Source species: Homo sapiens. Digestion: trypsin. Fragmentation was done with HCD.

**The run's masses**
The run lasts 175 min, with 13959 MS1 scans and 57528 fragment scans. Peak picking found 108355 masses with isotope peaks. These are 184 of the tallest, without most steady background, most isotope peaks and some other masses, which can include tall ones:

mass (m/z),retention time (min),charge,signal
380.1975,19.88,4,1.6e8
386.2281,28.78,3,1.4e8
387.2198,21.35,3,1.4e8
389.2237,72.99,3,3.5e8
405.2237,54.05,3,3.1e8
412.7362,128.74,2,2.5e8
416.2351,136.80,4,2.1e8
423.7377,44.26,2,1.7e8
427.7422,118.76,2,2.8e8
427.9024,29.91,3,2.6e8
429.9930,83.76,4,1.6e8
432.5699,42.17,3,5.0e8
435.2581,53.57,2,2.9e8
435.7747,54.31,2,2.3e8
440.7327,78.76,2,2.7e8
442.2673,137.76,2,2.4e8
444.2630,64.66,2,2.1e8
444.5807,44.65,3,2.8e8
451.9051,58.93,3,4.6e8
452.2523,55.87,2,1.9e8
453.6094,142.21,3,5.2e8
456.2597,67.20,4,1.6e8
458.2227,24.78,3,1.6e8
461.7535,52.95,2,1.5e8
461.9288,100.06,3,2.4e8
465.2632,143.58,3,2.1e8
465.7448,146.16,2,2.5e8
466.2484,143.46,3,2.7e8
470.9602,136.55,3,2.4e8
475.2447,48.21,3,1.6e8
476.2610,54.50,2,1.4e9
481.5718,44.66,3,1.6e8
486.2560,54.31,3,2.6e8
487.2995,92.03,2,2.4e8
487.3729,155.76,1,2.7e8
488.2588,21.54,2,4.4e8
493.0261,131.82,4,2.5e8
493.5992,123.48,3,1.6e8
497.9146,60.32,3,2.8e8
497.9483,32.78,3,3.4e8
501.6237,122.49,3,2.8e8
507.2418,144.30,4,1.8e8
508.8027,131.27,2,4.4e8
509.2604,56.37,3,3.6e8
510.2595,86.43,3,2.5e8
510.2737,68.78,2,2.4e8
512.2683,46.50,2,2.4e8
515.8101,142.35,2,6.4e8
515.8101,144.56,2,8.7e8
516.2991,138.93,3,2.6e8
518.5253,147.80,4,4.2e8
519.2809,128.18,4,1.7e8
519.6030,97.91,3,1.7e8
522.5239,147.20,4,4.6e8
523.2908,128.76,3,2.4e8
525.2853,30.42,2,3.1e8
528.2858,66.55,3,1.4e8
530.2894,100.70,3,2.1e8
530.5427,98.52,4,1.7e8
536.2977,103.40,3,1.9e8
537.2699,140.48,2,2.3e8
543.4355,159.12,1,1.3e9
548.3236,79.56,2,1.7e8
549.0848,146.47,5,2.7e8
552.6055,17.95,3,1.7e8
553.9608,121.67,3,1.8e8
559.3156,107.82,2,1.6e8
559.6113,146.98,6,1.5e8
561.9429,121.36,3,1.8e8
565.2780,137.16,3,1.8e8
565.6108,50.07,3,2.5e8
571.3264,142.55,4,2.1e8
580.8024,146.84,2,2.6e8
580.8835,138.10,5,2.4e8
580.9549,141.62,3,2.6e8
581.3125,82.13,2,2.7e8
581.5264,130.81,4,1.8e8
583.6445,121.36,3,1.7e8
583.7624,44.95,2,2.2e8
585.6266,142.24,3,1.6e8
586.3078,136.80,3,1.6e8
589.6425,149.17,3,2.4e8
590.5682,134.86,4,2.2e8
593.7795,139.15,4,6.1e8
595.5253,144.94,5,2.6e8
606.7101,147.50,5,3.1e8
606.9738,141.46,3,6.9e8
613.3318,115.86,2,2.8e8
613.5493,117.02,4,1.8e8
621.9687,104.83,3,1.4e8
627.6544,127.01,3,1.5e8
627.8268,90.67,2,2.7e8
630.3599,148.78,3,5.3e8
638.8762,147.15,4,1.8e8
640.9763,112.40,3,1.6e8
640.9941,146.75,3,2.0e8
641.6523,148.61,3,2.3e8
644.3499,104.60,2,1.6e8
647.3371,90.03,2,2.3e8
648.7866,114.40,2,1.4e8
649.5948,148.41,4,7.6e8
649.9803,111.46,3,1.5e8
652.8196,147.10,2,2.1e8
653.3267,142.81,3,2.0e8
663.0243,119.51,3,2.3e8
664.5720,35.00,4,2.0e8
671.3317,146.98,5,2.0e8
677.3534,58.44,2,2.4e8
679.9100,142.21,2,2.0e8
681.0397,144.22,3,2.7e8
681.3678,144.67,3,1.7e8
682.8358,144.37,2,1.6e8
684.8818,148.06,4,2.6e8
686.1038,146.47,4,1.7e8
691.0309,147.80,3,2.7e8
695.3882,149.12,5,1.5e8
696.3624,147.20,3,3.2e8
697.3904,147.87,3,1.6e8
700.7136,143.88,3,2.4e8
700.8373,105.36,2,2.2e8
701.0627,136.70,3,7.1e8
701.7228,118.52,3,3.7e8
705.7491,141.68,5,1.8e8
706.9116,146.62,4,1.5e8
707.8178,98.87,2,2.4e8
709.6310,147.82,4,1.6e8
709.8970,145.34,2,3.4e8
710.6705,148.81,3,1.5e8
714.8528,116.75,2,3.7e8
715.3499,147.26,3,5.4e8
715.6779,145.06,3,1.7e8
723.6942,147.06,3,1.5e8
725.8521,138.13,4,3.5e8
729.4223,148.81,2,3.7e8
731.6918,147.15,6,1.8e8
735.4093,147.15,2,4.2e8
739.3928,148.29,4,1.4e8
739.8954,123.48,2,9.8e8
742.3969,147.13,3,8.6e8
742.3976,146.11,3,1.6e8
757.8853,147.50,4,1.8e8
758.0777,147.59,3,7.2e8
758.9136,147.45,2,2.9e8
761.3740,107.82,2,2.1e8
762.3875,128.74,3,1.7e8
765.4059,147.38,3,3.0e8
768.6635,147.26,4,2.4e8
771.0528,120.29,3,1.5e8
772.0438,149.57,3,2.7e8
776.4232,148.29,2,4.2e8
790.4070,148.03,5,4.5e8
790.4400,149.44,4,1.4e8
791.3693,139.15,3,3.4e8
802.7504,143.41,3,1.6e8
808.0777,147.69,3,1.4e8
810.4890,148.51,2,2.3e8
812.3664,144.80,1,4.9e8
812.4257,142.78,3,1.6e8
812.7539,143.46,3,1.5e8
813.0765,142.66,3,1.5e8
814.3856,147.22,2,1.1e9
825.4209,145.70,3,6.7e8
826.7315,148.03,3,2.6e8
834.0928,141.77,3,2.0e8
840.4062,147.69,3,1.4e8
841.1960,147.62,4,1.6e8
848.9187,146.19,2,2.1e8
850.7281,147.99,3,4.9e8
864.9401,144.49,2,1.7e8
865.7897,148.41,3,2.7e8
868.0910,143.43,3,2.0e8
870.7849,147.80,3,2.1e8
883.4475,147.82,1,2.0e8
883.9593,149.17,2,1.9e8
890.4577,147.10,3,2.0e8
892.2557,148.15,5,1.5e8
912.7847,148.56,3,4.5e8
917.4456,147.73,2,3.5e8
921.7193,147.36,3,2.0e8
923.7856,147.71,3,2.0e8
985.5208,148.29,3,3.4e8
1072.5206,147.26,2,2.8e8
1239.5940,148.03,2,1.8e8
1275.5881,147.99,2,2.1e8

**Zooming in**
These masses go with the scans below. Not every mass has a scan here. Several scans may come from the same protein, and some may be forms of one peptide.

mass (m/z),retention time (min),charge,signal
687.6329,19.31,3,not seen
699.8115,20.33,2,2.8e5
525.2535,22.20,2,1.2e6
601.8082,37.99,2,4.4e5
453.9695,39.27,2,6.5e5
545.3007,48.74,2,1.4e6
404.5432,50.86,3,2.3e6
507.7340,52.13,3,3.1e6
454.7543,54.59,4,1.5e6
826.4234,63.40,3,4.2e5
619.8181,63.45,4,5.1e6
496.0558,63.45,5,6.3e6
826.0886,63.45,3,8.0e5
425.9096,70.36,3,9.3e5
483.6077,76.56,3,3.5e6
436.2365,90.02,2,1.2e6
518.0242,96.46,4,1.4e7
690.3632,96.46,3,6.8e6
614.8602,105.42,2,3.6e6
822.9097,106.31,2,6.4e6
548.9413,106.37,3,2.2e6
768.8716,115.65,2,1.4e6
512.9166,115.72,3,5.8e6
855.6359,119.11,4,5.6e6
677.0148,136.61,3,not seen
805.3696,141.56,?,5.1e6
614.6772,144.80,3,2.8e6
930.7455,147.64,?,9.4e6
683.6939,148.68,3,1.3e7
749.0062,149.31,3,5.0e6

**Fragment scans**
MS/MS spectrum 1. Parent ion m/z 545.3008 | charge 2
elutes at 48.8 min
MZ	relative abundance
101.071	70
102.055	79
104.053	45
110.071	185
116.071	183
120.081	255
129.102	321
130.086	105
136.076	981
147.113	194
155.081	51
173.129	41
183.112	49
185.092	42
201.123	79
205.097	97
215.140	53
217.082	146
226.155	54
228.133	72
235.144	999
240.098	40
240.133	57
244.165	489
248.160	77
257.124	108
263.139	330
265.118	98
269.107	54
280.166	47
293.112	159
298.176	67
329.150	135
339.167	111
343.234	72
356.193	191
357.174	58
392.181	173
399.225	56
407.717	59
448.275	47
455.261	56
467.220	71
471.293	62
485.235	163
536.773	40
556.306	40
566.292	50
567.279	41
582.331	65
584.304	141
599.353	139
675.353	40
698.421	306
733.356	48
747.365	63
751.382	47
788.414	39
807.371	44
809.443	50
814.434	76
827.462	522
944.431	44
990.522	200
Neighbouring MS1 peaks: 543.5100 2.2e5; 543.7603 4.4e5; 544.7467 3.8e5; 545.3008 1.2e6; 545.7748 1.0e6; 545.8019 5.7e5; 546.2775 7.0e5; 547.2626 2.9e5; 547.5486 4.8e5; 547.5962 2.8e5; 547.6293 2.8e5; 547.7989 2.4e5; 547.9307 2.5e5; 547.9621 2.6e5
Leading candidate: VYEVQQVPK
Confidence: 0.99
Peak assignments:
| m/z | ion |
|---|---|
| 101.071 | immonium Q |
| 102.055 | immonium E |
| 129.102 | y1-H2O |
| 130.086 | y1-NH3 |
| 136.076 | immonium Y |
| 147.113 | y1 |
| 226.155 | y2-H2O |
| 228.133 | int(VQ) |
| 235.144 | a2 |
| 244.165 | y2 |
| 257.124 | int(QQ) |
| 263.139 | b2 |
| 265.118 | int(YE-CO) |
| 293.112 | int(YE) |
| 339.167 | int(EVQ-H2O) |
| 343.234 | y3 |
| 356.193 | int(VQQ) |
| 357.174 | int(EVQ) |
| 392.181 | b3 |
| 455.261 | int(VQQV) |
| 471.293 | y4 |
| 485.235 | int(EVQQ) |
| 599.353 | y5 |
| 698.421 | y6 |
| 747.365 | b6 |
| 827.462 | y7 |
| 990.522 | y8 |

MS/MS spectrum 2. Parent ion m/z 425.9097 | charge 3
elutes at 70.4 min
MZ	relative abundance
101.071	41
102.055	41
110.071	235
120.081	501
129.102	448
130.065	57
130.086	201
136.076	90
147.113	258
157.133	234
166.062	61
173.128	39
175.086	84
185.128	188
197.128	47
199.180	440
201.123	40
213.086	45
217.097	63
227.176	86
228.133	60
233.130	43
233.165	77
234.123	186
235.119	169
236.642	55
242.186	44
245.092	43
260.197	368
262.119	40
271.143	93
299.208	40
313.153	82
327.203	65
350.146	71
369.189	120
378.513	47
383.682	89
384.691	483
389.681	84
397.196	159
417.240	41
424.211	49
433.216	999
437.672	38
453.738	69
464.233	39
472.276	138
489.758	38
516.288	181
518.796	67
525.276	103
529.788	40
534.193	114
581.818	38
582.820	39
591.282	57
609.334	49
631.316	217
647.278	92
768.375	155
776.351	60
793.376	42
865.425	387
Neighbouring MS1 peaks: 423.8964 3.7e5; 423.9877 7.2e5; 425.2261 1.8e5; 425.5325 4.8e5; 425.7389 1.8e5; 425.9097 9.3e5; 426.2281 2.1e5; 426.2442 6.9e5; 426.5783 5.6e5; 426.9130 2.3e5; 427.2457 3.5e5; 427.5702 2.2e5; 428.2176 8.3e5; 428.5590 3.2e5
Leading candidate: IIALPHDNRQV
Confidence: 0.99
Peak assignments:
| m/z | ion |
|---|---|
| 101.071 | immonium Q |
| 110.071 | immonium H |
| 199.180 | a2 |
| 227.176 | b2 |
| 228.133 | y2-H2O |
| 350.146 | int(PHD) |
| 384.691 | y6 2+ |
| 424.211 | y7-H2O 2+ |
| 433.216 | y7 2+ |
| 489.758 | y8 2+ |
| 516.288 | y4 |
| 525.276 | y9 2+ |
| 581.818 | y10 2+ |
| 631.316 | y5 |
| 768.375 | y6 |
| 865.425 | y7 |

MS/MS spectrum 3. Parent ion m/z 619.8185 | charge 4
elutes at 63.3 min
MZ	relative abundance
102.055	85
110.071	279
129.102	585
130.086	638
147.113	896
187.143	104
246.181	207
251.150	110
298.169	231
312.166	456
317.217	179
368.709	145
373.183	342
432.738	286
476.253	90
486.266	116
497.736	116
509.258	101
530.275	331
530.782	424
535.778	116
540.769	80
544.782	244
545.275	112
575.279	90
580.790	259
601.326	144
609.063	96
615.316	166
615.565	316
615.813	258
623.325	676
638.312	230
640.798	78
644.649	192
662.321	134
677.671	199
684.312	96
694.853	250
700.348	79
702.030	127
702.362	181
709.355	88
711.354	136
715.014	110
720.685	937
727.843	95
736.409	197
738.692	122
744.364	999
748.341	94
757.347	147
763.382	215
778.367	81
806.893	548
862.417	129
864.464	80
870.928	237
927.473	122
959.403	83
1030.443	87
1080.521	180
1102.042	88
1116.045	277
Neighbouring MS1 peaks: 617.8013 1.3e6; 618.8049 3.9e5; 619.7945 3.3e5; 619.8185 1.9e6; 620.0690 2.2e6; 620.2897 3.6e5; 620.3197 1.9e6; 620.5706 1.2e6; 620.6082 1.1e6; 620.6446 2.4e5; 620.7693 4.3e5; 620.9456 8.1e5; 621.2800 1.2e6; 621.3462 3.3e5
Leading candidate: TRDLHIQSHISENRDEVEAVK
Confidence: 0.99
Peak assignments:
| m/z | ion |
|---|---|
| 102.055 | immonium E |
| 110.071 | immonium H |
| 129.102 | y1-H2O |
| 130.086 | y1-NH3 |
| 147.113 | y1 |
| 246.181 | y2 |
| 251.150 | int(LH) |
| 312.166 | b5 2+ |
| 317.217 | y3 |
| 368.709 | b6 2+ |
| 373.183 | b3 |
| 432.738 | b7 2+ |
| 476.253 | b8 2+ |
| 486.266 | b4 |
| 509.258 | y13 3+ |
| 530.275 | y9 2+ |
| 530.782 | y9 2+ 13C |
| 535.778 | b9-H2O 2+ |
| 544.782 | b9 2+ |
| 601.326 | b10 2+ |
| 615.316 | parent-H2O 4+ |
| 615.565 | parent-NH3 4+ |
| 615.813 | parent-NH3 4+ 13C |
| 623.325 | b5 |
| 638.312 | y11 2+ |
| 644.649 | b16 3+ |
| 677.671 | b17 3+ |
| 694.853 | y12 2+ |
| 702.030 | y18 3+ |
| 702.362 | y18 3+ 13C |
| 709.355 | b12 2+ |
| 720.685 | b18 3+ |
| 736.409 | b6 |
| 744.364 | b19 3+ |
| 763.382 | y13 2+ |
| 806.893 | y14 2+ |
| 862.417 | y15-NH3 2+ |
| 864.464 | b7 |
| 870.928 | y15 2+ |
| 927.473 | y16 2+ |
| 1080.521 | b18 2+ |
| 1116.045 | b19 2+ |

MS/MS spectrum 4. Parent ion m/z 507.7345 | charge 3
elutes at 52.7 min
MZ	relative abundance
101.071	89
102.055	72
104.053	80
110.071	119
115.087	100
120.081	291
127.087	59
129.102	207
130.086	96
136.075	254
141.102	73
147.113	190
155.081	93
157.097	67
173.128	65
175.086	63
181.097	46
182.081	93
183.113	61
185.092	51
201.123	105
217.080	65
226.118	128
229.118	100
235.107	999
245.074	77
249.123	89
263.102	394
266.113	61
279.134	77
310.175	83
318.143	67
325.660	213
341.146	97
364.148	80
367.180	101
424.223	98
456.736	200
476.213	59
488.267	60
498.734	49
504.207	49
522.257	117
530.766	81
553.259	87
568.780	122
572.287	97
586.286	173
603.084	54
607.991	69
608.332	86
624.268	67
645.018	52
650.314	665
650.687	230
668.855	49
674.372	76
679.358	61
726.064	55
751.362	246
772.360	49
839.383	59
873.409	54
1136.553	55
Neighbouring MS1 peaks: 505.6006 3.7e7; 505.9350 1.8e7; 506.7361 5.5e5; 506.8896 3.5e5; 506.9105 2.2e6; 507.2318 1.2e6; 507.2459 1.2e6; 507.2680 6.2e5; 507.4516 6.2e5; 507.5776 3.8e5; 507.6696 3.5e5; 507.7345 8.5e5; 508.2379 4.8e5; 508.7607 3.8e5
Leading candidate: no reliable match

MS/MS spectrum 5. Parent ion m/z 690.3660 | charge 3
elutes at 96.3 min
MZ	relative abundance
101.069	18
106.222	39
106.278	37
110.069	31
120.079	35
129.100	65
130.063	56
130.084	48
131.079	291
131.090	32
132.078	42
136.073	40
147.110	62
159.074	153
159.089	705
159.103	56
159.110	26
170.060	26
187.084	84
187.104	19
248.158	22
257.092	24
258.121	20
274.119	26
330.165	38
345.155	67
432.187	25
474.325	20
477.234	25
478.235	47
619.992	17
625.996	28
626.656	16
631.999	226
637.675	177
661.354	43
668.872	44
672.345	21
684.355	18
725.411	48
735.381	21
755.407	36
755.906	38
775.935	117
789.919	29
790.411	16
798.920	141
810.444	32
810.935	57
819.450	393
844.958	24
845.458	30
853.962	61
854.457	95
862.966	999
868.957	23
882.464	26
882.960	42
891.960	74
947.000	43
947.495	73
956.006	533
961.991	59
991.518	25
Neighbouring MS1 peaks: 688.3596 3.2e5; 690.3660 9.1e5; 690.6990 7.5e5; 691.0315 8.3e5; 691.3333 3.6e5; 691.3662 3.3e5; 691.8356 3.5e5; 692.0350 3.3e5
Leading candidate: SAWSSTLTVSRAREVYQK
Confidence: 0.90
Peak assignments:
| m/z | ion |
|---|---|
| 101.069 | immonium Q |
| 130.084 | y1-NH3 |
| 131.079 | a2 |
| 136.073 | immonium Y |
| 147.110 | y1 |
| 159.074 | b2 |
| 159.089 | immonium W |
| 258.121 | int(AW) |
| 274.119 | int(WS) |
| 345.155 | b3 |
| 432.187 | b4 |
| 637.675 | y16 3+ |
| 661.354 | y17 3+ |
| 668.872 | y11 2+ |
| 684.355 | parent-H2O 3+ |
| 725.411 | y12 2+ |
| 775.935 | y13 2+ |
| 810.444 | y14-H2O 2+ |
| 810.935 | y14-NH3 2+ |
| 819.450 | y14 2+ |
| 853.962 | y15-H2O 2+ |
| 854.457 | y15-NH3 2+ |
| 862.966 | y15 2+ |
| 947.000 | y16-H2O 2+ |
| 947.495 | y16-NH3 2+ |
| 956.006 | y16 2+ |
| 961.991 | b17 2+ |
| 991.518 | y17 2+ |

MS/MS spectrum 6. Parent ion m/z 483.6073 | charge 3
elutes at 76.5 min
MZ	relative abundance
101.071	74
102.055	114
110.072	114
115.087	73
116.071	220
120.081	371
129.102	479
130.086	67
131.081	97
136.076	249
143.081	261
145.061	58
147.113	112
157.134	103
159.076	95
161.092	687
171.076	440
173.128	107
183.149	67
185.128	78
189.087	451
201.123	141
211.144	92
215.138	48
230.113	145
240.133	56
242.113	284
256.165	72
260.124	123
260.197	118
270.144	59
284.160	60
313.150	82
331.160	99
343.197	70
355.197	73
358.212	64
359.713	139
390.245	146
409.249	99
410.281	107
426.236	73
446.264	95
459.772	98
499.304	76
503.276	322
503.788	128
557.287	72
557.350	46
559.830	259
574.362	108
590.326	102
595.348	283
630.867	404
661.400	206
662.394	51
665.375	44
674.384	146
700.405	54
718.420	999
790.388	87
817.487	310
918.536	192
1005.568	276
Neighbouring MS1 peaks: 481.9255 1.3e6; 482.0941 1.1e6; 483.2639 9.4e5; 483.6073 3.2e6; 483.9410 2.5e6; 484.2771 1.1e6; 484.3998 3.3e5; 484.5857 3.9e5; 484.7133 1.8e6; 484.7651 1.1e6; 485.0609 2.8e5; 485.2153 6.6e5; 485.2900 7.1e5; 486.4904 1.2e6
Leading candidate: TSAALSTVGSAISRK
Confidence: 0.99
Peak assignments:
| m/z | ion |
|---|---|
| 115.087 | int(AA-CO) |
| 129.102 | y1-H2O |
| 130.086 | y1-NH3 |
| 131.081 | int(SA-CO) |
| 143.081 | int(AA) |
| 145.061 | int(GS) |
| 147.113 | y1 |
| 157.134 | int(AL-CO) |
| 159.076 | int(SA) |
| 161.092 | a2 |
| 171.076 | b2-H2O |
| 173.128 | int(LS-CO) |
| 185.128 | int(AL) |
| 189.087 | b2 |
| 201.123 | int(LS) |
| 230.113 | int(SAA) |
| 242.113 | b3-H2O |
| 256.165 | int(AAL) |
| 260.124 | b3 |
| 313.150 | b4-H2O |
| 331.160 | b4 |
| 343.197 | int(SAAL) |
| 359.713 | y7 2+ |
| 390.245 | y3 |
| 409.249 | y8 2+ |
| 426.236 | b5-H2O |
| 459.772 | y9 2+ |
| 559.830 | y11 2+ |
| 574.362 | y5 |
| 595.348 | y12 2+ |
| 630.867 | y13 2+ |
| 661.400 | y6 |
| 665.375 | y14-H2O 2+ |
| 674.384 | y14 2+ |
| 700.405 | y7-H2O |
| 718.420 | y7 |
| 817.487 | y8 |
| 918.536 | y9 |
| 1005.568 | y10 |

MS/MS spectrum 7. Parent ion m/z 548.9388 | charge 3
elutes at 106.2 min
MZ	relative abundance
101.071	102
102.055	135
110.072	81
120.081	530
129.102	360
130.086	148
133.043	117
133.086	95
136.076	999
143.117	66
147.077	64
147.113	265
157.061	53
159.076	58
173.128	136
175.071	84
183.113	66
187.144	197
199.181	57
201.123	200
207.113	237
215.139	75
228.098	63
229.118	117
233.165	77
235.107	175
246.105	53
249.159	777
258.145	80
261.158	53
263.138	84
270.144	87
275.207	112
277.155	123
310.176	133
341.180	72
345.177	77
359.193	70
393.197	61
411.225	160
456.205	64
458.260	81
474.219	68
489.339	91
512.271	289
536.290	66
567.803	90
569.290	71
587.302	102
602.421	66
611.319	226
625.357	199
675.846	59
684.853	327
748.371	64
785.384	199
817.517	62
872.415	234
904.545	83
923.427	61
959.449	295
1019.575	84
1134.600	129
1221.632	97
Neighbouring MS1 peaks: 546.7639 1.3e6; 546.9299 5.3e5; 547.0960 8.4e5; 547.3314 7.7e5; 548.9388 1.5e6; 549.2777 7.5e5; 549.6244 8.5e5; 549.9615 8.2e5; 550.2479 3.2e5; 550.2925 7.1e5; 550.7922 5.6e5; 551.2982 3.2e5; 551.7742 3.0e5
Leading candidate: LSSAVEVSSC(cam)ITTYK
Confidence: 0.90
Peak assignments:
| m/z | ion |
|---|---|
| 102.055 | immonium E |
| 129.102 | y1-H2O |
| 130.086 | y1-NH3 |
| 133.043 | immonium C(cam) |
| 136.076 | immonium Y |
| 147.077 | y2-NH3 2+ |
| 147.113 | y1 |
| 157.061 | int(SS-H2O) |
| 159.076 | int(SA) |
| 173.128 | a2 |
| 175.071 | int(SS) |
| 183.113 | b2-H2O |
| 187.144 | int(IT-CO) |
| 201.123 | b2 |
| 215.139 | int(IT) |
| 229.118 | int(VE) |
| 258.145 | int(SAV) |
| 270.144 | b3-H2O |
| 310.176 | y2 |
| 341.180 | b4-H2O |
| 345.177 | int(SSAV) |
| 359.193 | b4 |
| 393.197 | y6 2+ |
| 411.225 | y3 |
| 458.260 | b5 |
| 512.271 | y4 |
| 569.290 | b6-H2O |
| 587.302 | b6 |
| 625.357 | y5 |
| 785.384 | y6 |
| 872.415 | y7 |
| 959.449 | y8 |
Likely co-fragmented peptide: YIFSDDSSQLTIKK (3+, m/z 548.96): y2 275.207, b2 277.155, y4 489.339, y5 602.421, y7 817.517, y8 904.545, y9 1019.575, y10 1134.600, y11 1221.632

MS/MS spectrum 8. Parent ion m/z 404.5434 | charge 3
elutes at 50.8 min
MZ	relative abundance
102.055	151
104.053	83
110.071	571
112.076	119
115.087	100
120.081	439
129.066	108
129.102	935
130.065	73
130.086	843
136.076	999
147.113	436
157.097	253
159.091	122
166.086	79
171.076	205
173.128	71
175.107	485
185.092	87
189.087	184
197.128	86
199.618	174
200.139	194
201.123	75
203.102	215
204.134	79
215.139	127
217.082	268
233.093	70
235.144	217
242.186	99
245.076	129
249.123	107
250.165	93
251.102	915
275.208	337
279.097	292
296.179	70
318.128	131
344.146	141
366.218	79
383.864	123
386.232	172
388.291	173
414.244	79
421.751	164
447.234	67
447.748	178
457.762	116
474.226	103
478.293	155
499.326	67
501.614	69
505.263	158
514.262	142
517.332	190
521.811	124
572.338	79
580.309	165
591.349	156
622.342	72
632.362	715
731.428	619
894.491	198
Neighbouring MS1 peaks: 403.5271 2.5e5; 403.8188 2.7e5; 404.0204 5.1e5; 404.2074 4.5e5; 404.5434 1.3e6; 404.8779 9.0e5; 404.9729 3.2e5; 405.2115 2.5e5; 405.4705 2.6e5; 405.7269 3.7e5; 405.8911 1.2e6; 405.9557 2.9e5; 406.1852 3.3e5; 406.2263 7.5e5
Leading candidate: TTDYVDEIKK
Confidence: 0.99
Peak assignments:
| m/z | ion |
|---|---|
| 102.055 | immonium E |
| 129.102 | y1-H2O |
| 130.086 | y1-NH3 |
| 136.076 | immonium Y |
| 147.113 | y1 |
| 175.107 | a2 |
| 185.092 | b2-H2O |
| 189.087 | int(TD-CO) |
| 203.102 | b2 |
| 217.082 | int(TD) |
| 242.186 | int(IK) |
| 245.076 | int(DE) |
| 250.165 | y4-H2O 2+ |
| 251.102 | int(DY-CO) |
| 275.208 | y2 |
| 279.097 | int(DY) |
| 318.128 | b3 |
| 344.146 | int(VDE) |
| 366.218 | y6 2+ |
| 388.291 | y3 |
| 447.748 | y7 2+ |
| 499.326 | y4-H2O |
| 505.263 | y8 2+ |
| 517.332 | y4 |
| 632.362 | y5 |
| 731.428 | y6 |
| 894.491 | y7 |

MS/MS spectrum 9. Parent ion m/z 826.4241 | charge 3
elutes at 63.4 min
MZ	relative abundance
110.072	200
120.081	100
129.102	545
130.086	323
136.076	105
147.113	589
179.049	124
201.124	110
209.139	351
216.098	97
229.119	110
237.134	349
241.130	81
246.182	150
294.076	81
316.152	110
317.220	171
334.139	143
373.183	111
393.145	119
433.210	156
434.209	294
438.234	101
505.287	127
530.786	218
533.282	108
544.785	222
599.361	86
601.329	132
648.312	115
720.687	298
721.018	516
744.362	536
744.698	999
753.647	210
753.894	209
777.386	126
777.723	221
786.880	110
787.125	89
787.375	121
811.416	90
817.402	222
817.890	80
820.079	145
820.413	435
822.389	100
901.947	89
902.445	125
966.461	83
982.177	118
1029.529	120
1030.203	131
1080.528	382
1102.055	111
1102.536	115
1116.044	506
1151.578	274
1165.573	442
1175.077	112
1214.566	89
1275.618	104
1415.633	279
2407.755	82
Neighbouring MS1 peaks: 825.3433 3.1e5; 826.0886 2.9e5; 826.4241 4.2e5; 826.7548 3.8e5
Leading candidate: TRDLHIQSHISENRDEVEAVK picked at isotope +1
Confidence: 0.90
Peak assignments:
| m/z | ion |
|---|---|
| 110.072 | immonium H |
| 129.102 | y1-H2O |
| 130.086 | y1-NH3 |
| 147.113 | y1 |
| 241.130 | b2-NH3 |
| 246.182 | y2 |
| 317.220 | y3 |
| 373.183 | b3 |
| 544.785 | b9 2+ |
| 601.329 | b10 2+ |
| 820.079 | parent-H2O 3+ |
| 820.413 | parent-NH3 3+ |
| 901.947 | b15 2+ |
| 902.445 | b15 2+ 13C |
| 966.461 | b16 2+ |
| 1080.528 | b18 2+ |
| 1116.044 | b19 2+ |
| 1165.573 | b20 2+ |
| 1275.618 | y11 |

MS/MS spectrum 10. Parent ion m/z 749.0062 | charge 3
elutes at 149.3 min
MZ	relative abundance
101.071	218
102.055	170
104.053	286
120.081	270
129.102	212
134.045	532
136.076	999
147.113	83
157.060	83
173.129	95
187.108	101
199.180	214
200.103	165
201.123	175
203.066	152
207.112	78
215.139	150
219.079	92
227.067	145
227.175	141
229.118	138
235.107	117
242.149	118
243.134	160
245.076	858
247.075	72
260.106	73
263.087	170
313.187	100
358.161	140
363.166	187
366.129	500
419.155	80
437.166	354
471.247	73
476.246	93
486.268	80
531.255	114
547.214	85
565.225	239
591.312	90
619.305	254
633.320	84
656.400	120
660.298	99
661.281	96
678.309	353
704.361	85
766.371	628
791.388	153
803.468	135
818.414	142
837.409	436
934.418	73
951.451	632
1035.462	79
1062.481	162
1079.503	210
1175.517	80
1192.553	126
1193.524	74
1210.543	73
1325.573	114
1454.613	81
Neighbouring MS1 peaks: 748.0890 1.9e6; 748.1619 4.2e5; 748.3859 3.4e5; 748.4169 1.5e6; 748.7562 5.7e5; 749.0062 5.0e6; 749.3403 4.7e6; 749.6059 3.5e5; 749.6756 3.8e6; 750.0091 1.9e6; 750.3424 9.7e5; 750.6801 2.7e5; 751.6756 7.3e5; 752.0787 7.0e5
Leading candidate: SDYAQLLEDMQNAFRSLED
Confidence: 0.99
Peak assignments:
| m/z | ion |
|---|---|
| 101.071 | immonium Q |
| 102.055 | immonium E |
| 104.053 | immonium M |
| 120.081 | immonium F |
| 134.045 | y1 |
| 136.076 | immonium Y |
| 173.129 | int(SL-CO) |
| 199.180 | int(LL-CO) |
| 200.103 | int(AQ) |
| 201.123 | int(SL) |
| 203.066 | b2 |
| 207.112 | int(YA-CO) |
| 215.139 | int(LE-CO) |
| 219.079 | int(DM-CO) |
| 227.175 | int(LL) |
| 235.107 | int(YA) |
| 242.149 | int(QL) |
| 243.134 | int(LE) |
| 245.076 | y2-H2O |
| 247.075 | int(DM) |
| 260.106 | int(MQ) |
| 263.087 | y2 |
| 313.187 | int(AQL) |
| 358.161 | y3-H2O |
| 363.166 | int(YAQ) |
| 366.129 | b3 |
| 419.155 | b4-H2O |
| 437.166 | b4 |
| 471.247 | int(LLED) |
| 476.246 | int(YAQL) |
| 486.268 | int(RSLE) |
| 531.255 | y9-H2O 2+ |
| 547.214 | b5-H2O |
| 565.225 | b5 |
| 619.305 | y5 |
| 660.298 | b6-H2O |
| 661.281 | b6-NH3 |
| 678.309 | b6 |
| 766.371 | y6 |
| 791.388 | b7 |
| 837.409 | y7 |
| 934.418 | y8-NH3 |
| 951.451 | y8 |
| 1035.462 | b9 |
| 1062.481 | y9-NH3 |
| 1079.503 | y9 |
| 1193.524 | y10-NH3 |
| 1210.543 | y10 |
| 1325.573 | y11 |
| 1454.613 | y12 |

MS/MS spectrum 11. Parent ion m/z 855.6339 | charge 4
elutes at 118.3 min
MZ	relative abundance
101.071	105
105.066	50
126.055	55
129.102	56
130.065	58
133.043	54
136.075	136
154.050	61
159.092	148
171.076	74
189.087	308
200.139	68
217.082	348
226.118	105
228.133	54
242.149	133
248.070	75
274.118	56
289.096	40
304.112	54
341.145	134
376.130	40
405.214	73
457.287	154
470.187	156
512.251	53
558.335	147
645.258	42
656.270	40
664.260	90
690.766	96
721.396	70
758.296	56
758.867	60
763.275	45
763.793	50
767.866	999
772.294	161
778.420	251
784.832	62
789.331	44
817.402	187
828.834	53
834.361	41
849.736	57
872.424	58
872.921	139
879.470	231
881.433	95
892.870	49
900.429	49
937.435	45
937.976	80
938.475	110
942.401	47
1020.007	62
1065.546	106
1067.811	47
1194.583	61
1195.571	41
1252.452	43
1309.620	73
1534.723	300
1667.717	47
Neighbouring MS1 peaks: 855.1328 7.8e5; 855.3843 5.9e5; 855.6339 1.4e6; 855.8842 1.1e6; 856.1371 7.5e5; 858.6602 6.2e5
Leading candidate: SESC(cam)QQERSC(cam)QYLQVPQDEWTGYTPRGK picked at isotope +2
Confidence: 0.99
Peak assignments:
| m/z | ion |
|---|---|
| 101.071 | immonium Q |
| 129.102 | y1-H2O |
| 133.043 | immonium C(cam) |
| 136.075 | immonium Y |
| 159.092 | immonium W |
| 189.087 | a2 |
| 200.139 | int(QV-CO) |
| 217.082 | b2 |
| 226.118 | int(PQ) |
| 228.133 | int(QV) |
| 242.149 | int(LQ) |
| 248.070 | int(SC(cam)) |
| 289.096 | int(C(cam)Q) |
| 304.112 | b3 |
| 341.145 | int(PQD) |
| 376.130 | int(SC(cam)Q) |
| 405.214 | int(QYL) |
| 457.287 | y4 |
| 470.187 | int(PQDE) |
| 512.251 | y13 3+ |
| 558.335 | y5 |
| 656.270 | int(PQDEW) |
| 690.766 | b11 2+ |
| 721.396 | y6 |
| 758.867 | y13-H2O 2+ |
| 763.793 | b12-NH3 2+ |
| 767.866 | y13 2+ |
| 772.294 | b12 2+ |
| 778.420 | y7 |
| 817.402 | y14 2+ |
| 828.834 | b13 2+ |
| 872.424 | y15-H2O 2+ |
| 872.921 | y15-NH3 2+ |
| 879.470 | y8 |
| 881.433 | y15 2+ |
| 892.870 | b14 2+ |
| 937.976 | y16 2+ |
| 938.475 | y16 2+ 13C |
| 942.401 | b15 2+ |
| 1065.546 | y9 |
| 1067.811 | y26 3+ |
| 1194.583 | y10 |
| 1252.452 | b10 |
| 1309.620 | y11 |
| 1534.723 | y13 |

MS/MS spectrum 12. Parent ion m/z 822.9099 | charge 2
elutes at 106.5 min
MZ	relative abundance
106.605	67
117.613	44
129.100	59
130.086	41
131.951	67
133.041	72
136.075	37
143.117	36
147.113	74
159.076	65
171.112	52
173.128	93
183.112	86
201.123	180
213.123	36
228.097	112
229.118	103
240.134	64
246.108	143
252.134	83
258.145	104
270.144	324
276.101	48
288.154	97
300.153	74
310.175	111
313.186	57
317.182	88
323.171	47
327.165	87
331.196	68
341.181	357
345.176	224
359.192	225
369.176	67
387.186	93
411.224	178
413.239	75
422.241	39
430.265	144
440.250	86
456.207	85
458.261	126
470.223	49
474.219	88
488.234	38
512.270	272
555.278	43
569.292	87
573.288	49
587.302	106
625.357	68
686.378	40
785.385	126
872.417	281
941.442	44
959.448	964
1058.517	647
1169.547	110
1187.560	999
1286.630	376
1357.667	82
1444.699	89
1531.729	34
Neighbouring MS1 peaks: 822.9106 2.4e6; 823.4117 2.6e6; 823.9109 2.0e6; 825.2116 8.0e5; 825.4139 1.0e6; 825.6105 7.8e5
The same neutral mass as scan 7, at another charge and at about the same time. Recurring here: scan 7's y1, y2, y3, y4, y5, y6, y7 and y8.
Leading candidate: LSSAVEVSSC(cam)ITTYK
Confidence: 0.99
Peak assignments:
| m/z | ion |
|---|---|
| 129.100 | y1-H2O |
| 130.086 | y1-NH3 |
| 133.041 | immonium C(cam) |
| 136.075 | immonium Y |
| 143.117 | int(AV-CO) |
| 147.113 | y1 |
| 159.076 | int(SA) |
| 171.112 | int(AV) |
| 173.128 | a2 |
| 183.112 | b2-H2O |
| 201.123 | b2 |
| 228.097 | int(SSA-H2O) |
| 229.118 | int(VE) |
| 240.134 | int(SAV-H2O) |
| 246.108 | int(SSA) |
| 258.145 | int(SAV) |
| 270.144 | b3-H2O |
| 288.154 | b3 |
| 300.153 | int(AVE) |
| 310.175 | y2 |
| 331.196 | a4 |
| 341.181 | b4-H2O |
| 345.176 | int(SSAV) |
| 359.192 | b4 |
| 387.186 | int(SAVE) |
| 411.224 | y3 |
| 430.265 | a5 |
| 440.250 | b5-H2O |
| 458.261 | b5 |
| 512.270 | y4 |
| 569.292 | b6-H2O |
| 587.302 | b6 |
| 625.357 | y5 |
| 785.385 | y6 |
| 872.417 | y7 |
| 941.442 | y8-H2O |
| 959.448 | y8 |
| 1058.517 | y9 |
| 1169.547 | y10-H2O |
| 1187.560 | y10 |
| 1286.630 | y11 |
| 1357.667 | y12 |
| 1444.699 | y13 |
| 1531.729 | y14 |

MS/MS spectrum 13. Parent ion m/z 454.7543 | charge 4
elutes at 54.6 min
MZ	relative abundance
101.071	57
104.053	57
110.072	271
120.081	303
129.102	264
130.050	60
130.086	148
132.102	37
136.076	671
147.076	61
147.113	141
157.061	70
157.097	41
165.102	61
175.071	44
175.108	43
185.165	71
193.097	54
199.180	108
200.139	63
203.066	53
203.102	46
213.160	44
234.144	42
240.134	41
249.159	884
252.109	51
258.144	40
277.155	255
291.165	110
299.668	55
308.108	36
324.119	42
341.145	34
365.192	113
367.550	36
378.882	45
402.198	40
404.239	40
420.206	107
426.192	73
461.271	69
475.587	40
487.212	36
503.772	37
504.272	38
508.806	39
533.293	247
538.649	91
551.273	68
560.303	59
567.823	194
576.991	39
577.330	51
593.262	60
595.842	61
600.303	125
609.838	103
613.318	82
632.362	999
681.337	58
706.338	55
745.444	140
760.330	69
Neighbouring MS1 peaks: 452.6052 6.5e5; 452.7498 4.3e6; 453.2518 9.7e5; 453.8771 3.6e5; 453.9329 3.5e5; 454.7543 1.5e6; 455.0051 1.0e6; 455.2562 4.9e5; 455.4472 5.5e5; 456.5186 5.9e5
Leading candidate: SDSPGRIRHLVHSVQK
Confidence: 0.90
Peak assignments:
| m/z | ion |
|---|---|
| 101.071 | immonium Q |
| 110.072 | immonium H |
| 129.102 | y1-H2O |
| 130.086 | y1-NH3 |
| 147.113 | y1 |
| 175.071 | a2 |
| 203.066 | b2 |
| 258.144 | y2-NH3 |
| 299.668 | y5 2+ |
| 404.239 | y14 4+ |
| 461.271 | y4 |
| 538.649 | y14 3+ |
| 560.303 | b10 2+ |
| 576.991 | y15 3+ |
| 577.330 | y15 3+ 13C |
| 609.838 | b11 2+ |

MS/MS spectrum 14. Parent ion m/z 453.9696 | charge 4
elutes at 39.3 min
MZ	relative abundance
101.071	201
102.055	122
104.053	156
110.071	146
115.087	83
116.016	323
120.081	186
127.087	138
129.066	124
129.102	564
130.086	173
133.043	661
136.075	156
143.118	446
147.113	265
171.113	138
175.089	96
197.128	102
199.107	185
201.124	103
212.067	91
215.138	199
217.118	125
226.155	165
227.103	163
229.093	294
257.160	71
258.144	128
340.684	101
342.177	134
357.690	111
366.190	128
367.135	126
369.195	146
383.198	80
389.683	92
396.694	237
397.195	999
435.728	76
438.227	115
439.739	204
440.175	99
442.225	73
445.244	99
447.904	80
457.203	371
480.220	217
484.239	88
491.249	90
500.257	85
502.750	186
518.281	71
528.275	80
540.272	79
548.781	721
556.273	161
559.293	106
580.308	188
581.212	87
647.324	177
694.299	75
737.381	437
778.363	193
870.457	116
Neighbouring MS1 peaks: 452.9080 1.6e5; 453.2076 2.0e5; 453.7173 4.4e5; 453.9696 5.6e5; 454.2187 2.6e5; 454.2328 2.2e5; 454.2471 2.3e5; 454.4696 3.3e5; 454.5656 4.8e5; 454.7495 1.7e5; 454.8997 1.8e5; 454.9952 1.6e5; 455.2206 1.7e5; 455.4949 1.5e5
Leading candidate: NNIDVC(cam)PEC(cam)GHLKQK picked at isotope +1
Confidence: 0.99
Peak assignments:
| m/z | ion |
|---|---|
| 101.071 | immonium Q |
| 102.055 | immonium E |
| 110.071 | immonium H |
| 129.102 | y1-H2O |
| 130.086 | y1-NH3 |
| 133.043 | immonium C(cam) |
| 147.113 | y1 |
| 212.067 | b2-NH3 |
| 229.093 | b2 |
| 257.160 | y2-H2O |
| 258.144 | y2-NH3 |
| 342.177 | b3 |
| 366.190 | y9 3+ |
| 396.694 | y13 4+ |
| 440.175 | b4-NH3 |
| 442.225 | int(NIDV) |
| 457.203 | b4 |
| 491.249 | y8-H2O 2+ |
| 500.257 | y8 2+ |
| 528.275 | a5 |
| 540.272 | y9-NH3 2+ |
| 548.781 | y9 2+ |
| 556.273 | b5 |
| 581.212 | int(PEC(cam)GH) |
| 694.299 | int(PEC(cam)GHL) |
| 870.457 | y7 |

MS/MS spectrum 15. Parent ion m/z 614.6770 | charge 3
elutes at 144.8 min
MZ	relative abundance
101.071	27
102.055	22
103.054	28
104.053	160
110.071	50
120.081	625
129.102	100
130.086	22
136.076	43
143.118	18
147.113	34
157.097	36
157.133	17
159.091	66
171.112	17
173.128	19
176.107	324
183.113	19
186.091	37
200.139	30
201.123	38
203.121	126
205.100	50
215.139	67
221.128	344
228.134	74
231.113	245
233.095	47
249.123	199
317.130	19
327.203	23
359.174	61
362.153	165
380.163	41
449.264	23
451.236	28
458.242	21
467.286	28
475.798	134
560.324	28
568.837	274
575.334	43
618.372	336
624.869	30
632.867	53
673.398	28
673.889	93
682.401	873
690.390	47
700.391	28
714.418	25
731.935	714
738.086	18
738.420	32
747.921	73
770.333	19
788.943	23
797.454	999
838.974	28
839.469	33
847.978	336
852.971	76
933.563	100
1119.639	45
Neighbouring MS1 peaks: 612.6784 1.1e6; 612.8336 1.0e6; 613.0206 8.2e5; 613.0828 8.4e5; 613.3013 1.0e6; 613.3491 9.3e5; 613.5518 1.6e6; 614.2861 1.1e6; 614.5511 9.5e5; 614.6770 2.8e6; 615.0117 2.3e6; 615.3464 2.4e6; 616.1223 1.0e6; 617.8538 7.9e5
Leading candidate: FTMVQVWPVRQVRPV
Confidence: 0.99
Peak assignments:
| m/z | ion |
|---|---|
| 101.071 | immonium Q |
| 104.053 | immonium M |
| 120.081 | immonium F |
| 159.091 | immonium W |
| 200.139 | int(VQ-CO) |
| 205.100 | int(TM-CO) |
| 215.139 | y2 |
| 221.128 | a2 |
| 228.134 | int(VQ) |
| 231.113 | b2-H2O |
| 233.095 | int(TM) |
| 249.123 | b2 |
| 327.203 | int(VQV) |
| 359.174 | int(MVQ) |
| 362.153 | b3-H2O |
| 380.163 | b3 |
| 458.242 | int(MVQV) |
| 467.286 | y8-NH3 2+ |
| 475.798 | y8 2+ |
| 560.324 | y9-NH3 2+ |
| 568.837 | y9 2+ |
| 618.372 | y10 2+ |
| 673.889 | y11-NH3 2+ |
| 682.401 | y11 2+ |
| 731.935 | y12 2+ |
| 788.943 | y13-NH3 2+ |
| 797.454 | y13 2+ |
| 838.974 | y14-H2O 2+ |
| 839.469 | y14-NH3 2+ |
| 847.978 | y14 2+ |
| 933.563 | y8-NH3 |
| 1119.639 | y9-NH3 |

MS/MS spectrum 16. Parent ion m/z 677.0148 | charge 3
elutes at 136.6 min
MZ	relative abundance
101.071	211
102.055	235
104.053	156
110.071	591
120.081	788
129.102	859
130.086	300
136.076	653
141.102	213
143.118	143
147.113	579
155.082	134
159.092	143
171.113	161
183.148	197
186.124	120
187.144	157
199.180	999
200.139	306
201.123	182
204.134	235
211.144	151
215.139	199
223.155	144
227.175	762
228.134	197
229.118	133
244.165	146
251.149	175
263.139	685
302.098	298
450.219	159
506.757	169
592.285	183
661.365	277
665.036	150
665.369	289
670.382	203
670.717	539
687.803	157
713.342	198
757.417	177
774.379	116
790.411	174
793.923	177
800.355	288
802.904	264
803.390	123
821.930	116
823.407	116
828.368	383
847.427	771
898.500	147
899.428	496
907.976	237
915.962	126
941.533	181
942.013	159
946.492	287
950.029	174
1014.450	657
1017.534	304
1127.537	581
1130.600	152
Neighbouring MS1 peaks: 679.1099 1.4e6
Leading candidate: TPGMEGAGVVIAVGEGVSDRK
Confidence: 0.99
Peak assignments:
| m/z | ion |
|---|---|
| 102.055 | immonium E |
| 104.053 | immonium M |
| 129.102 | y1-H2O |
| 130.086 | y1-NH3 |
| 147.113 | y1 |
| 171.113 | a2 |
| 228.134 | a3 |
| 661.365 | y6 |
| 757.417 | y16 2+ |
| 790.411 | y7 |
| 800.355 | b9 |
| 821.930 | y17 2+ |
| 847.427 | y8 |
| 899.428 | b10 |
| 915.962 | y19 2+ |
| 946.492 | y9 |
| 1017.534 | y10 |
| 1130.600 | y11 |

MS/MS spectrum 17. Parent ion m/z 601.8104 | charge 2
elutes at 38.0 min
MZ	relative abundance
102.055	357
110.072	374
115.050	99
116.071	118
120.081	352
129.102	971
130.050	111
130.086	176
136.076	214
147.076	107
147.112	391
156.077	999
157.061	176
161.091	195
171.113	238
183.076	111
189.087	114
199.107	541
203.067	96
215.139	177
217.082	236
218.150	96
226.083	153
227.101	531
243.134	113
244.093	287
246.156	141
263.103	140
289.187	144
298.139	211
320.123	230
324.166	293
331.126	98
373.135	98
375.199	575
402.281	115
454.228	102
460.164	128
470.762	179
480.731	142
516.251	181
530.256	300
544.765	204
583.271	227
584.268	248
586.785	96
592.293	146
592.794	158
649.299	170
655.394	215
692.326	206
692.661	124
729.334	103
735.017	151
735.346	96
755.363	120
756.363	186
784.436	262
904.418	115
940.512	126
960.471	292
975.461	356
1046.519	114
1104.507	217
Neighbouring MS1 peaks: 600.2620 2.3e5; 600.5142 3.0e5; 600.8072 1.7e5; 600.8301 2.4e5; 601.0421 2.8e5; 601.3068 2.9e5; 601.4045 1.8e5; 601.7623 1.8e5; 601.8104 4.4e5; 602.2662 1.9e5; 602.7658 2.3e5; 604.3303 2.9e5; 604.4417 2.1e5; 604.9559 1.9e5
Leading candidate: FDGVEGPRTPK
Confidence: 0.90
Peak assignments:
| m/z | ion |
|---|---|
| 102.055 | immonium E |
| 120.081 | immonium F |
| 129.102 | y1-H2O |
| 130.086 | y1-NH3 |
| 147.112 | y1 |
| 263.103 | b2 |
| 320.123 | b3 |
| 470.762 | y9 2+ |
| 655.394 | y6 |
| 784.436 | y7 |
| 940.512 | y9 |

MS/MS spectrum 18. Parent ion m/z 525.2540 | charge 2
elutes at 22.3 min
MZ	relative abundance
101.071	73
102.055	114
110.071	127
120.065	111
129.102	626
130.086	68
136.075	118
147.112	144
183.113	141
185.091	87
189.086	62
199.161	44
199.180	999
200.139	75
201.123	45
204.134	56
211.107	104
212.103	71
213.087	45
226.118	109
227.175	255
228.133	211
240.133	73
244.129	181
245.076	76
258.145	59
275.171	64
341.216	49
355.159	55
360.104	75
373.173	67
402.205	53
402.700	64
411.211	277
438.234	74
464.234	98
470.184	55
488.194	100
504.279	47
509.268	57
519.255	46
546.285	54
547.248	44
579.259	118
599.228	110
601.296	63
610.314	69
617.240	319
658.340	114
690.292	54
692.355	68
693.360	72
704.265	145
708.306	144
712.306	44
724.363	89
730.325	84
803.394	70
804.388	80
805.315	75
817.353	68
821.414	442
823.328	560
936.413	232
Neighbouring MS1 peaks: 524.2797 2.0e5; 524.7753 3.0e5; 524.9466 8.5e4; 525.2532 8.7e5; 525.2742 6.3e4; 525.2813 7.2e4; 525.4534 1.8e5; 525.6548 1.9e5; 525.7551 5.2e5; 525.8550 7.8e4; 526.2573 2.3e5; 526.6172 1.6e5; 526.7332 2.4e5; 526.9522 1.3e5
Leading candidate: ILDEDKEST
Confidence: 0.99
Peak assignments:
| m/z | ion |
|---|---|
| 102.055 | y1-H2O |
| 120.065 | y1 |
| 189.086 | y2-H2O |
| 199.180 | a2 |
| 227.175 | b2 |
| 355.159 | int(EDK-H2O) |
| 360.104 | int(DED) |
| 373.173 | int(EDK) |
| 464.234 | y4 |
| 488.194 | int(DEDK) |
| 579.259 | y5 |
| 690.292 | y6-H2O |
| 708.306 | y6 |
| 805.315 | y7-H2O |
| 823.328 | y7 |
| 936.413 | y8 |

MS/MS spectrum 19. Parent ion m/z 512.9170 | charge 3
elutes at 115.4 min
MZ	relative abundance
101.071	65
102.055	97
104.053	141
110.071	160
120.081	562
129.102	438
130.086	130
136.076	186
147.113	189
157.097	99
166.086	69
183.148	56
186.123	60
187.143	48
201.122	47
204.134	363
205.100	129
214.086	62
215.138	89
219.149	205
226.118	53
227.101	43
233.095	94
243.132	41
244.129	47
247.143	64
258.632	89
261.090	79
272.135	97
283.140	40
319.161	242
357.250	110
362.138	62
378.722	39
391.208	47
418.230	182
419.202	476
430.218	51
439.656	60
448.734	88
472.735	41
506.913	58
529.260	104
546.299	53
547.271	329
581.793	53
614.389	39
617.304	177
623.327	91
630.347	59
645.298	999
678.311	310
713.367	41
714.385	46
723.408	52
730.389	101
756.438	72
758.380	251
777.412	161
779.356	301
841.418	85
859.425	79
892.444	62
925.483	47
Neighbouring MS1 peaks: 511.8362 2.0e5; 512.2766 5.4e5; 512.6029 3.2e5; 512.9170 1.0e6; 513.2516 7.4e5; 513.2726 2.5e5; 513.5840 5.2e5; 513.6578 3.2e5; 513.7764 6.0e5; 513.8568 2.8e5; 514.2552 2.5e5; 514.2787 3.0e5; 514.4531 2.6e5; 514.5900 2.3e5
Leading candidate: RDFPELTMEVDGK
Confidence: 0.99
Peak assignments:
| m/z | ion |
|---|---|
| 102.055 | immonium E |
| 104.053 | immonium M |
| 120.081 | immonium F |
| 129.102 | y1-H2O |
| 130.086 | y1-NH3 |
| 147.113 | y1 |
| 186.123 | y2-H2O |
| 187.143 | int(LT-CO) |
| 204.134 | y2 |
| 205.100 | int(TM-CO) |
| 215.138 | int(LT) |
| 227.101 | int(PE) |
| 233.095 | int(TM) |
| 243.132 | int(EL) |
| 258.632 | b4 2+ |
| 261.090 | int(ME) |
| 272.135 | b2 |
| 319.161 | y3 |
| 362.138 | int(TME) |
| 391.208 | a3 |
| 418.230 | y4 |
| 419.202 | b3 |
| 430.218 | b7 2+ |
| 506.913 | parent-H2O 3+ |
| 529.260 | y5-H2O |
| 547.271 | y5 |
| 617.304 | a5 |
| 645.298 | b5 |
| 678.311 | y6 |
| 730.389 | a6 |
| 758.380 | b6 |
| 779.356 | y7 |
| 841.418 | b7-H2O |
| 859.425 | b7 |
| 892.444 | y8 |

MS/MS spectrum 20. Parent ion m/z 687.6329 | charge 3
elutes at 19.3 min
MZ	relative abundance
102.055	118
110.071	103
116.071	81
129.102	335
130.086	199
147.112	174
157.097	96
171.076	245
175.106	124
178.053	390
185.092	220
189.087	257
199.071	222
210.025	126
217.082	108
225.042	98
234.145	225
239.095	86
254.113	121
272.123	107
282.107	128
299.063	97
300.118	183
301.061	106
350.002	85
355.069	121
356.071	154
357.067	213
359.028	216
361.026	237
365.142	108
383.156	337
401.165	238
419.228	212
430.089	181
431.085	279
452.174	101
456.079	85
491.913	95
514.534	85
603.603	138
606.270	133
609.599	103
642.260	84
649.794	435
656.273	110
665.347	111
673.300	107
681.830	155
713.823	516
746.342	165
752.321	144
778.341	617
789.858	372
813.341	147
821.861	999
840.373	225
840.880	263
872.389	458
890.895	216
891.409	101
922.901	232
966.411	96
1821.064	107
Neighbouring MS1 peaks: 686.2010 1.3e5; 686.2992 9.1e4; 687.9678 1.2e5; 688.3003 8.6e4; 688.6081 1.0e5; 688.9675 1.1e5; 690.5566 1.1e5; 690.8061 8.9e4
Leading candidate: ESTTSEQSARMTAM(ox)DNASK
Confidence: 0.98
Peak assignments:
| m/z | ion |
|---|---|
| 102.055 | a1 |
| 129.102 | y1-H2O |
| 130.086 | y1-NH3 |
| 147.112 | y1 |
| 189.087 | a2 |
| 199.071 | b2-H2O |
| 217.082 | b2 |
| 234.145 | y2 |
| 300.118 | b3-H2O |
| 401.165 | b4-H2O |
| 419.228 | y4 |
| 606.270 | y11 2+ |
| 649.794 | y12 2+ |
| 713.823 | y13 2+ |
| 746.342 | y14-CH4SO 2+ |
| 752.321 | y7 |
| 778.341 | y14 2+ |
| 789.858 | y15-CH4SO 2+ |
| 813.341 | y15-NH3 2+ |
| 821.861 | y15 2+ |
| 872.389 | y16 2+ |
| 922.901 | y17 2+ |
| 966.411 | y18 2+ |

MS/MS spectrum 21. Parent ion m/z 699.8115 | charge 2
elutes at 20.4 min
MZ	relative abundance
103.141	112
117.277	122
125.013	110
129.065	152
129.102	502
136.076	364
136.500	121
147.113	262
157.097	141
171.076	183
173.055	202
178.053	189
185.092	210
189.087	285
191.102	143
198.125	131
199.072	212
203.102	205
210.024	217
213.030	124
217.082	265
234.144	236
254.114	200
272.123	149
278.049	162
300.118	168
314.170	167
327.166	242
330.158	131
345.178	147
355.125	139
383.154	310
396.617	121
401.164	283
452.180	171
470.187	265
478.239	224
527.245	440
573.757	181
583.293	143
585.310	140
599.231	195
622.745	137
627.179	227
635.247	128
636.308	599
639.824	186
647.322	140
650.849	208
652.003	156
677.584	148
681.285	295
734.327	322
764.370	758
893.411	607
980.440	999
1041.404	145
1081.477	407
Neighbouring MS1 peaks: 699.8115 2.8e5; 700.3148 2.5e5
Leading candidate: ESTTSEQSARMTA
Confidence: 0.99
Peak assignments:
| m/z | ion |
|---|---|
| 189.087 | a2 |
| 191.102 | y2 |
| 199.072 | b2-H2O |
| 217.082 | b2 |
| 300.118 | b3-H2O |
| 401.164 | b4-H2O |
| 478.239 | y4 |
| 635.247 | b6 |
| 636.308 | y6 |
| 764.370 | y7 |
| 893.411 | y8 |
| 980.440 | y9 |
| 1081.477 | y10 |

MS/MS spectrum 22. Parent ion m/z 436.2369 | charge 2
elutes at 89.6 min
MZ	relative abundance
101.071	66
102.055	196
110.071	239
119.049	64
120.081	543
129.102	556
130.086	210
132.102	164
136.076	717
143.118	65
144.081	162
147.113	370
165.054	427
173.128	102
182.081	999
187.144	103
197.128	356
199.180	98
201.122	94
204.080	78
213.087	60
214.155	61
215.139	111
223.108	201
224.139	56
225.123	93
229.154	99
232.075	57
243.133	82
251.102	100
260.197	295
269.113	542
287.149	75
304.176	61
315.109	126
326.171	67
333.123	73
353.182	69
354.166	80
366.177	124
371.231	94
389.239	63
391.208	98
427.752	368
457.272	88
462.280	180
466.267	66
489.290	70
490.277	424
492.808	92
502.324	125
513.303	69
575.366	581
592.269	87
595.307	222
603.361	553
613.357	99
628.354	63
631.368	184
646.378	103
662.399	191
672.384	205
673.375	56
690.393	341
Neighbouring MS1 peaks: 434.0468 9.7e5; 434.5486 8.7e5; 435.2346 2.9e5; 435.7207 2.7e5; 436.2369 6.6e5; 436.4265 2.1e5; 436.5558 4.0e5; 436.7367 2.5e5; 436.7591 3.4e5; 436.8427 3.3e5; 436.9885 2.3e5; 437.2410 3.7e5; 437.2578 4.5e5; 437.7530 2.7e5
Leading candidate: FRSVISY
Confidence: 0.95
Peak assignments:
| m/z | ion |
|---|---|
| 120.081 | immonium F |
| 136.076 | immonium Y |
| 182.081 | y1 |
| 251.102 | y2-H2O |
| 269.113 | y2 |
| 287.149 | b2-NH3 |
| 304.176 | b2 |
| 391.208 | b3 |
| 462.280 | a4 |
| 490.277 | b4 |
| 575.366 | a5 |
| 603.361 | b5 |
| 662.399 | a6 |
| 672.384 | b6-H2O |
| 690.393 | b6 |

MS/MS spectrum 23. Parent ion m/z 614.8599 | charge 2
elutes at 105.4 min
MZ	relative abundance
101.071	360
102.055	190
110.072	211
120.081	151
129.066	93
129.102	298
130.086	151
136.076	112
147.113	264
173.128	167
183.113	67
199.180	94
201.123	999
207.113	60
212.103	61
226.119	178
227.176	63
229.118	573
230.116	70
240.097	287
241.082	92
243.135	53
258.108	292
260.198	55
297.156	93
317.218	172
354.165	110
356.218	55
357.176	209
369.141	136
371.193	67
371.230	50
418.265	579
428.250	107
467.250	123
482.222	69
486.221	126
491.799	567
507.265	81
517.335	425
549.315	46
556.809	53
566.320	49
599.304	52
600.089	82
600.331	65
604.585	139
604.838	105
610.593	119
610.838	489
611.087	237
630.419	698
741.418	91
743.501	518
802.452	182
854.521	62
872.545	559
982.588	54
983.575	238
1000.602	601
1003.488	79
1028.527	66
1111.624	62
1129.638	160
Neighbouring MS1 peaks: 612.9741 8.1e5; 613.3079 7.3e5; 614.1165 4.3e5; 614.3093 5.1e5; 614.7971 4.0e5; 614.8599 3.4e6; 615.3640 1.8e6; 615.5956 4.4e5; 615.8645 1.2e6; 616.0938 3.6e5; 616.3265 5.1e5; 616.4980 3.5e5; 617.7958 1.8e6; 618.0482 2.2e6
Leading candidate: LDQLELVVATK
Confidence: 0.70
Peak assignments:
| m/z | ion |
|---|---|
| 101.071 | immonium Q |
| 102.055 | immonium E |
| 129.102 | y1-H2O |
| 130.086 | y1-NH3 |
| 147.113 | y1 |
| 201.123 | a2 |
| 229.118 | b2 |
| 243.135 | int(LE) |
| 356.218 | int(LEL) |
| 357.176 | b3 |
| 371.193 | int(QLE) |
| 371.230 | y7-H2O 2+ |
| 418.265 | y4 |
| 486.221 | int(DQLE) |
| 491.799 | y9-H2O 2+ |
| 517.335 | y5 |
| 549.315 | y10-H2O 2+ |
| 599.304 | b5 |
| 630.419 | y6 |
| 872.545 | y8 |
| 982.588 | y9-H2O |
| 983.575 | y9-NH3 |
| 1000.602 | y9 |

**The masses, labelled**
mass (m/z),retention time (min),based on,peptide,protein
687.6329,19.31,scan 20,ESTTSEQSARMTAM(ox)DNASK,ATP5F1C
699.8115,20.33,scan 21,ESTTSEQSARMTA,ATP5F1C
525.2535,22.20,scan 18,ILDEDKEST,ATP6V1A
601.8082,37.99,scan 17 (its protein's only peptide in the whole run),FDGVEGPRTPK,LARP1 (rests on one peptide)
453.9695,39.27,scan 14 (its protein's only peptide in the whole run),NNIDVC(cam)PEC(cam)GHLKQK picked at isotope +1,MRPL32 (rests on one peptide)
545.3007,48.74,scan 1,VYEVQQVPK,ANGEL2
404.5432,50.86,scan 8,TTDYVDEIKK,VAT1
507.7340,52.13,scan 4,unknown,-
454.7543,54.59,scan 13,SDSPGRIRHLVHSVQK,DLGAP1
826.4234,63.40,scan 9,TRDLHIQSHISENRDEVEAVK picked at isotope +1,GDA
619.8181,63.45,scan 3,TRDLHIQSHISENRDEVEAVK,GDA
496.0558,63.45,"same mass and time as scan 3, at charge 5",TRDLHIQSHISENRDEVEAVK,GDA
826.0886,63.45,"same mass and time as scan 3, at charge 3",TRDLHIQSHISENRDEVEAVK,GDA
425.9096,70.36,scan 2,IIALPHDNRQV,WDR37
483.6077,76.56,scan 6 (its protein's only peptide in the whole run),TSAALSTVGSAISRK,TPD52L2 (rests on one peptide)
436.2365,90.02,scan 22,FRSVISY,ATP5F1C
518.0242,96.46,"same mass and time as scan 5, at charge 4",SAWSSTLTVSRAREVYQK,DLGAP1
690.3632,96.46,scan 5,SAWSSTLTVSRAREVYQK,DLGAP1
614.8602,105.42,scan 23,LDQLELVVATK (uncertain),-
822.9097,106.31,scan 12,LSSAVEVSSC(cam)ITTYK,a variant or close relative of DLGAP1
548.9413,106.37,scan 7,LSSAVEVSSC(cam)ITTYK,a variant or close relative of DLGAP1
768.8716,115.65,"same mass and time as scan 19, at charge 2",RDFPELTMEVDGK,ATP6V1A
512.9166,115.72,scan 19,RDFPELTMEVDGK,ATP6V1A
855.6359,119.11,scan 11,SESC(cam)QQERSC(cam)QYLQVPQDEWTGYTPRGK picked at isotope +2,DLGAP1
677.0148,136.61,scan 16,TPGMEGAGVVIAVGEGVSDRK,VAT1
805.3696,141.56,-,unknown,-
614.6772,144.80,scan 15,FTMVQVWPVRQVRPV,ATP6V1A
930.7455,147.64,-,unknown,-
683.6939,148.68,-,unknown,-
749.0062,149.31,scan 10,SDYAQLLEDMQNAFRSLED,ATP6V1A

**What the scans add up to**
- Scans 5, 7, 11, 12 and 13: 4 peptides of Disks large-associated protein 1 (DLGAP1, O14490) or of its close relatives.
- Scans 8 and 16: 2 peptides of Synaptic vesicle membrane protein VAT-1 homolog (VAT1, Q99536). These scans cover residues 109-129 and 242-251 of its 393 residues.
- Scans 10, 15, 18 and 19: 4 peptides of V-type proton ATPase catalytic subunit A (ATP6V1A, P38606). These scans cover residues 9-17, 203-217, 289-301 and 599-617 of its 617 residues.
- Scans 20, 21 and 22: 3 peptides of ATP synthase F(1) complex subunit gamma, mitochondrial (ATP5F1C, P36542). These scans cover residues 190-196 and 244-262 of its 298 residues.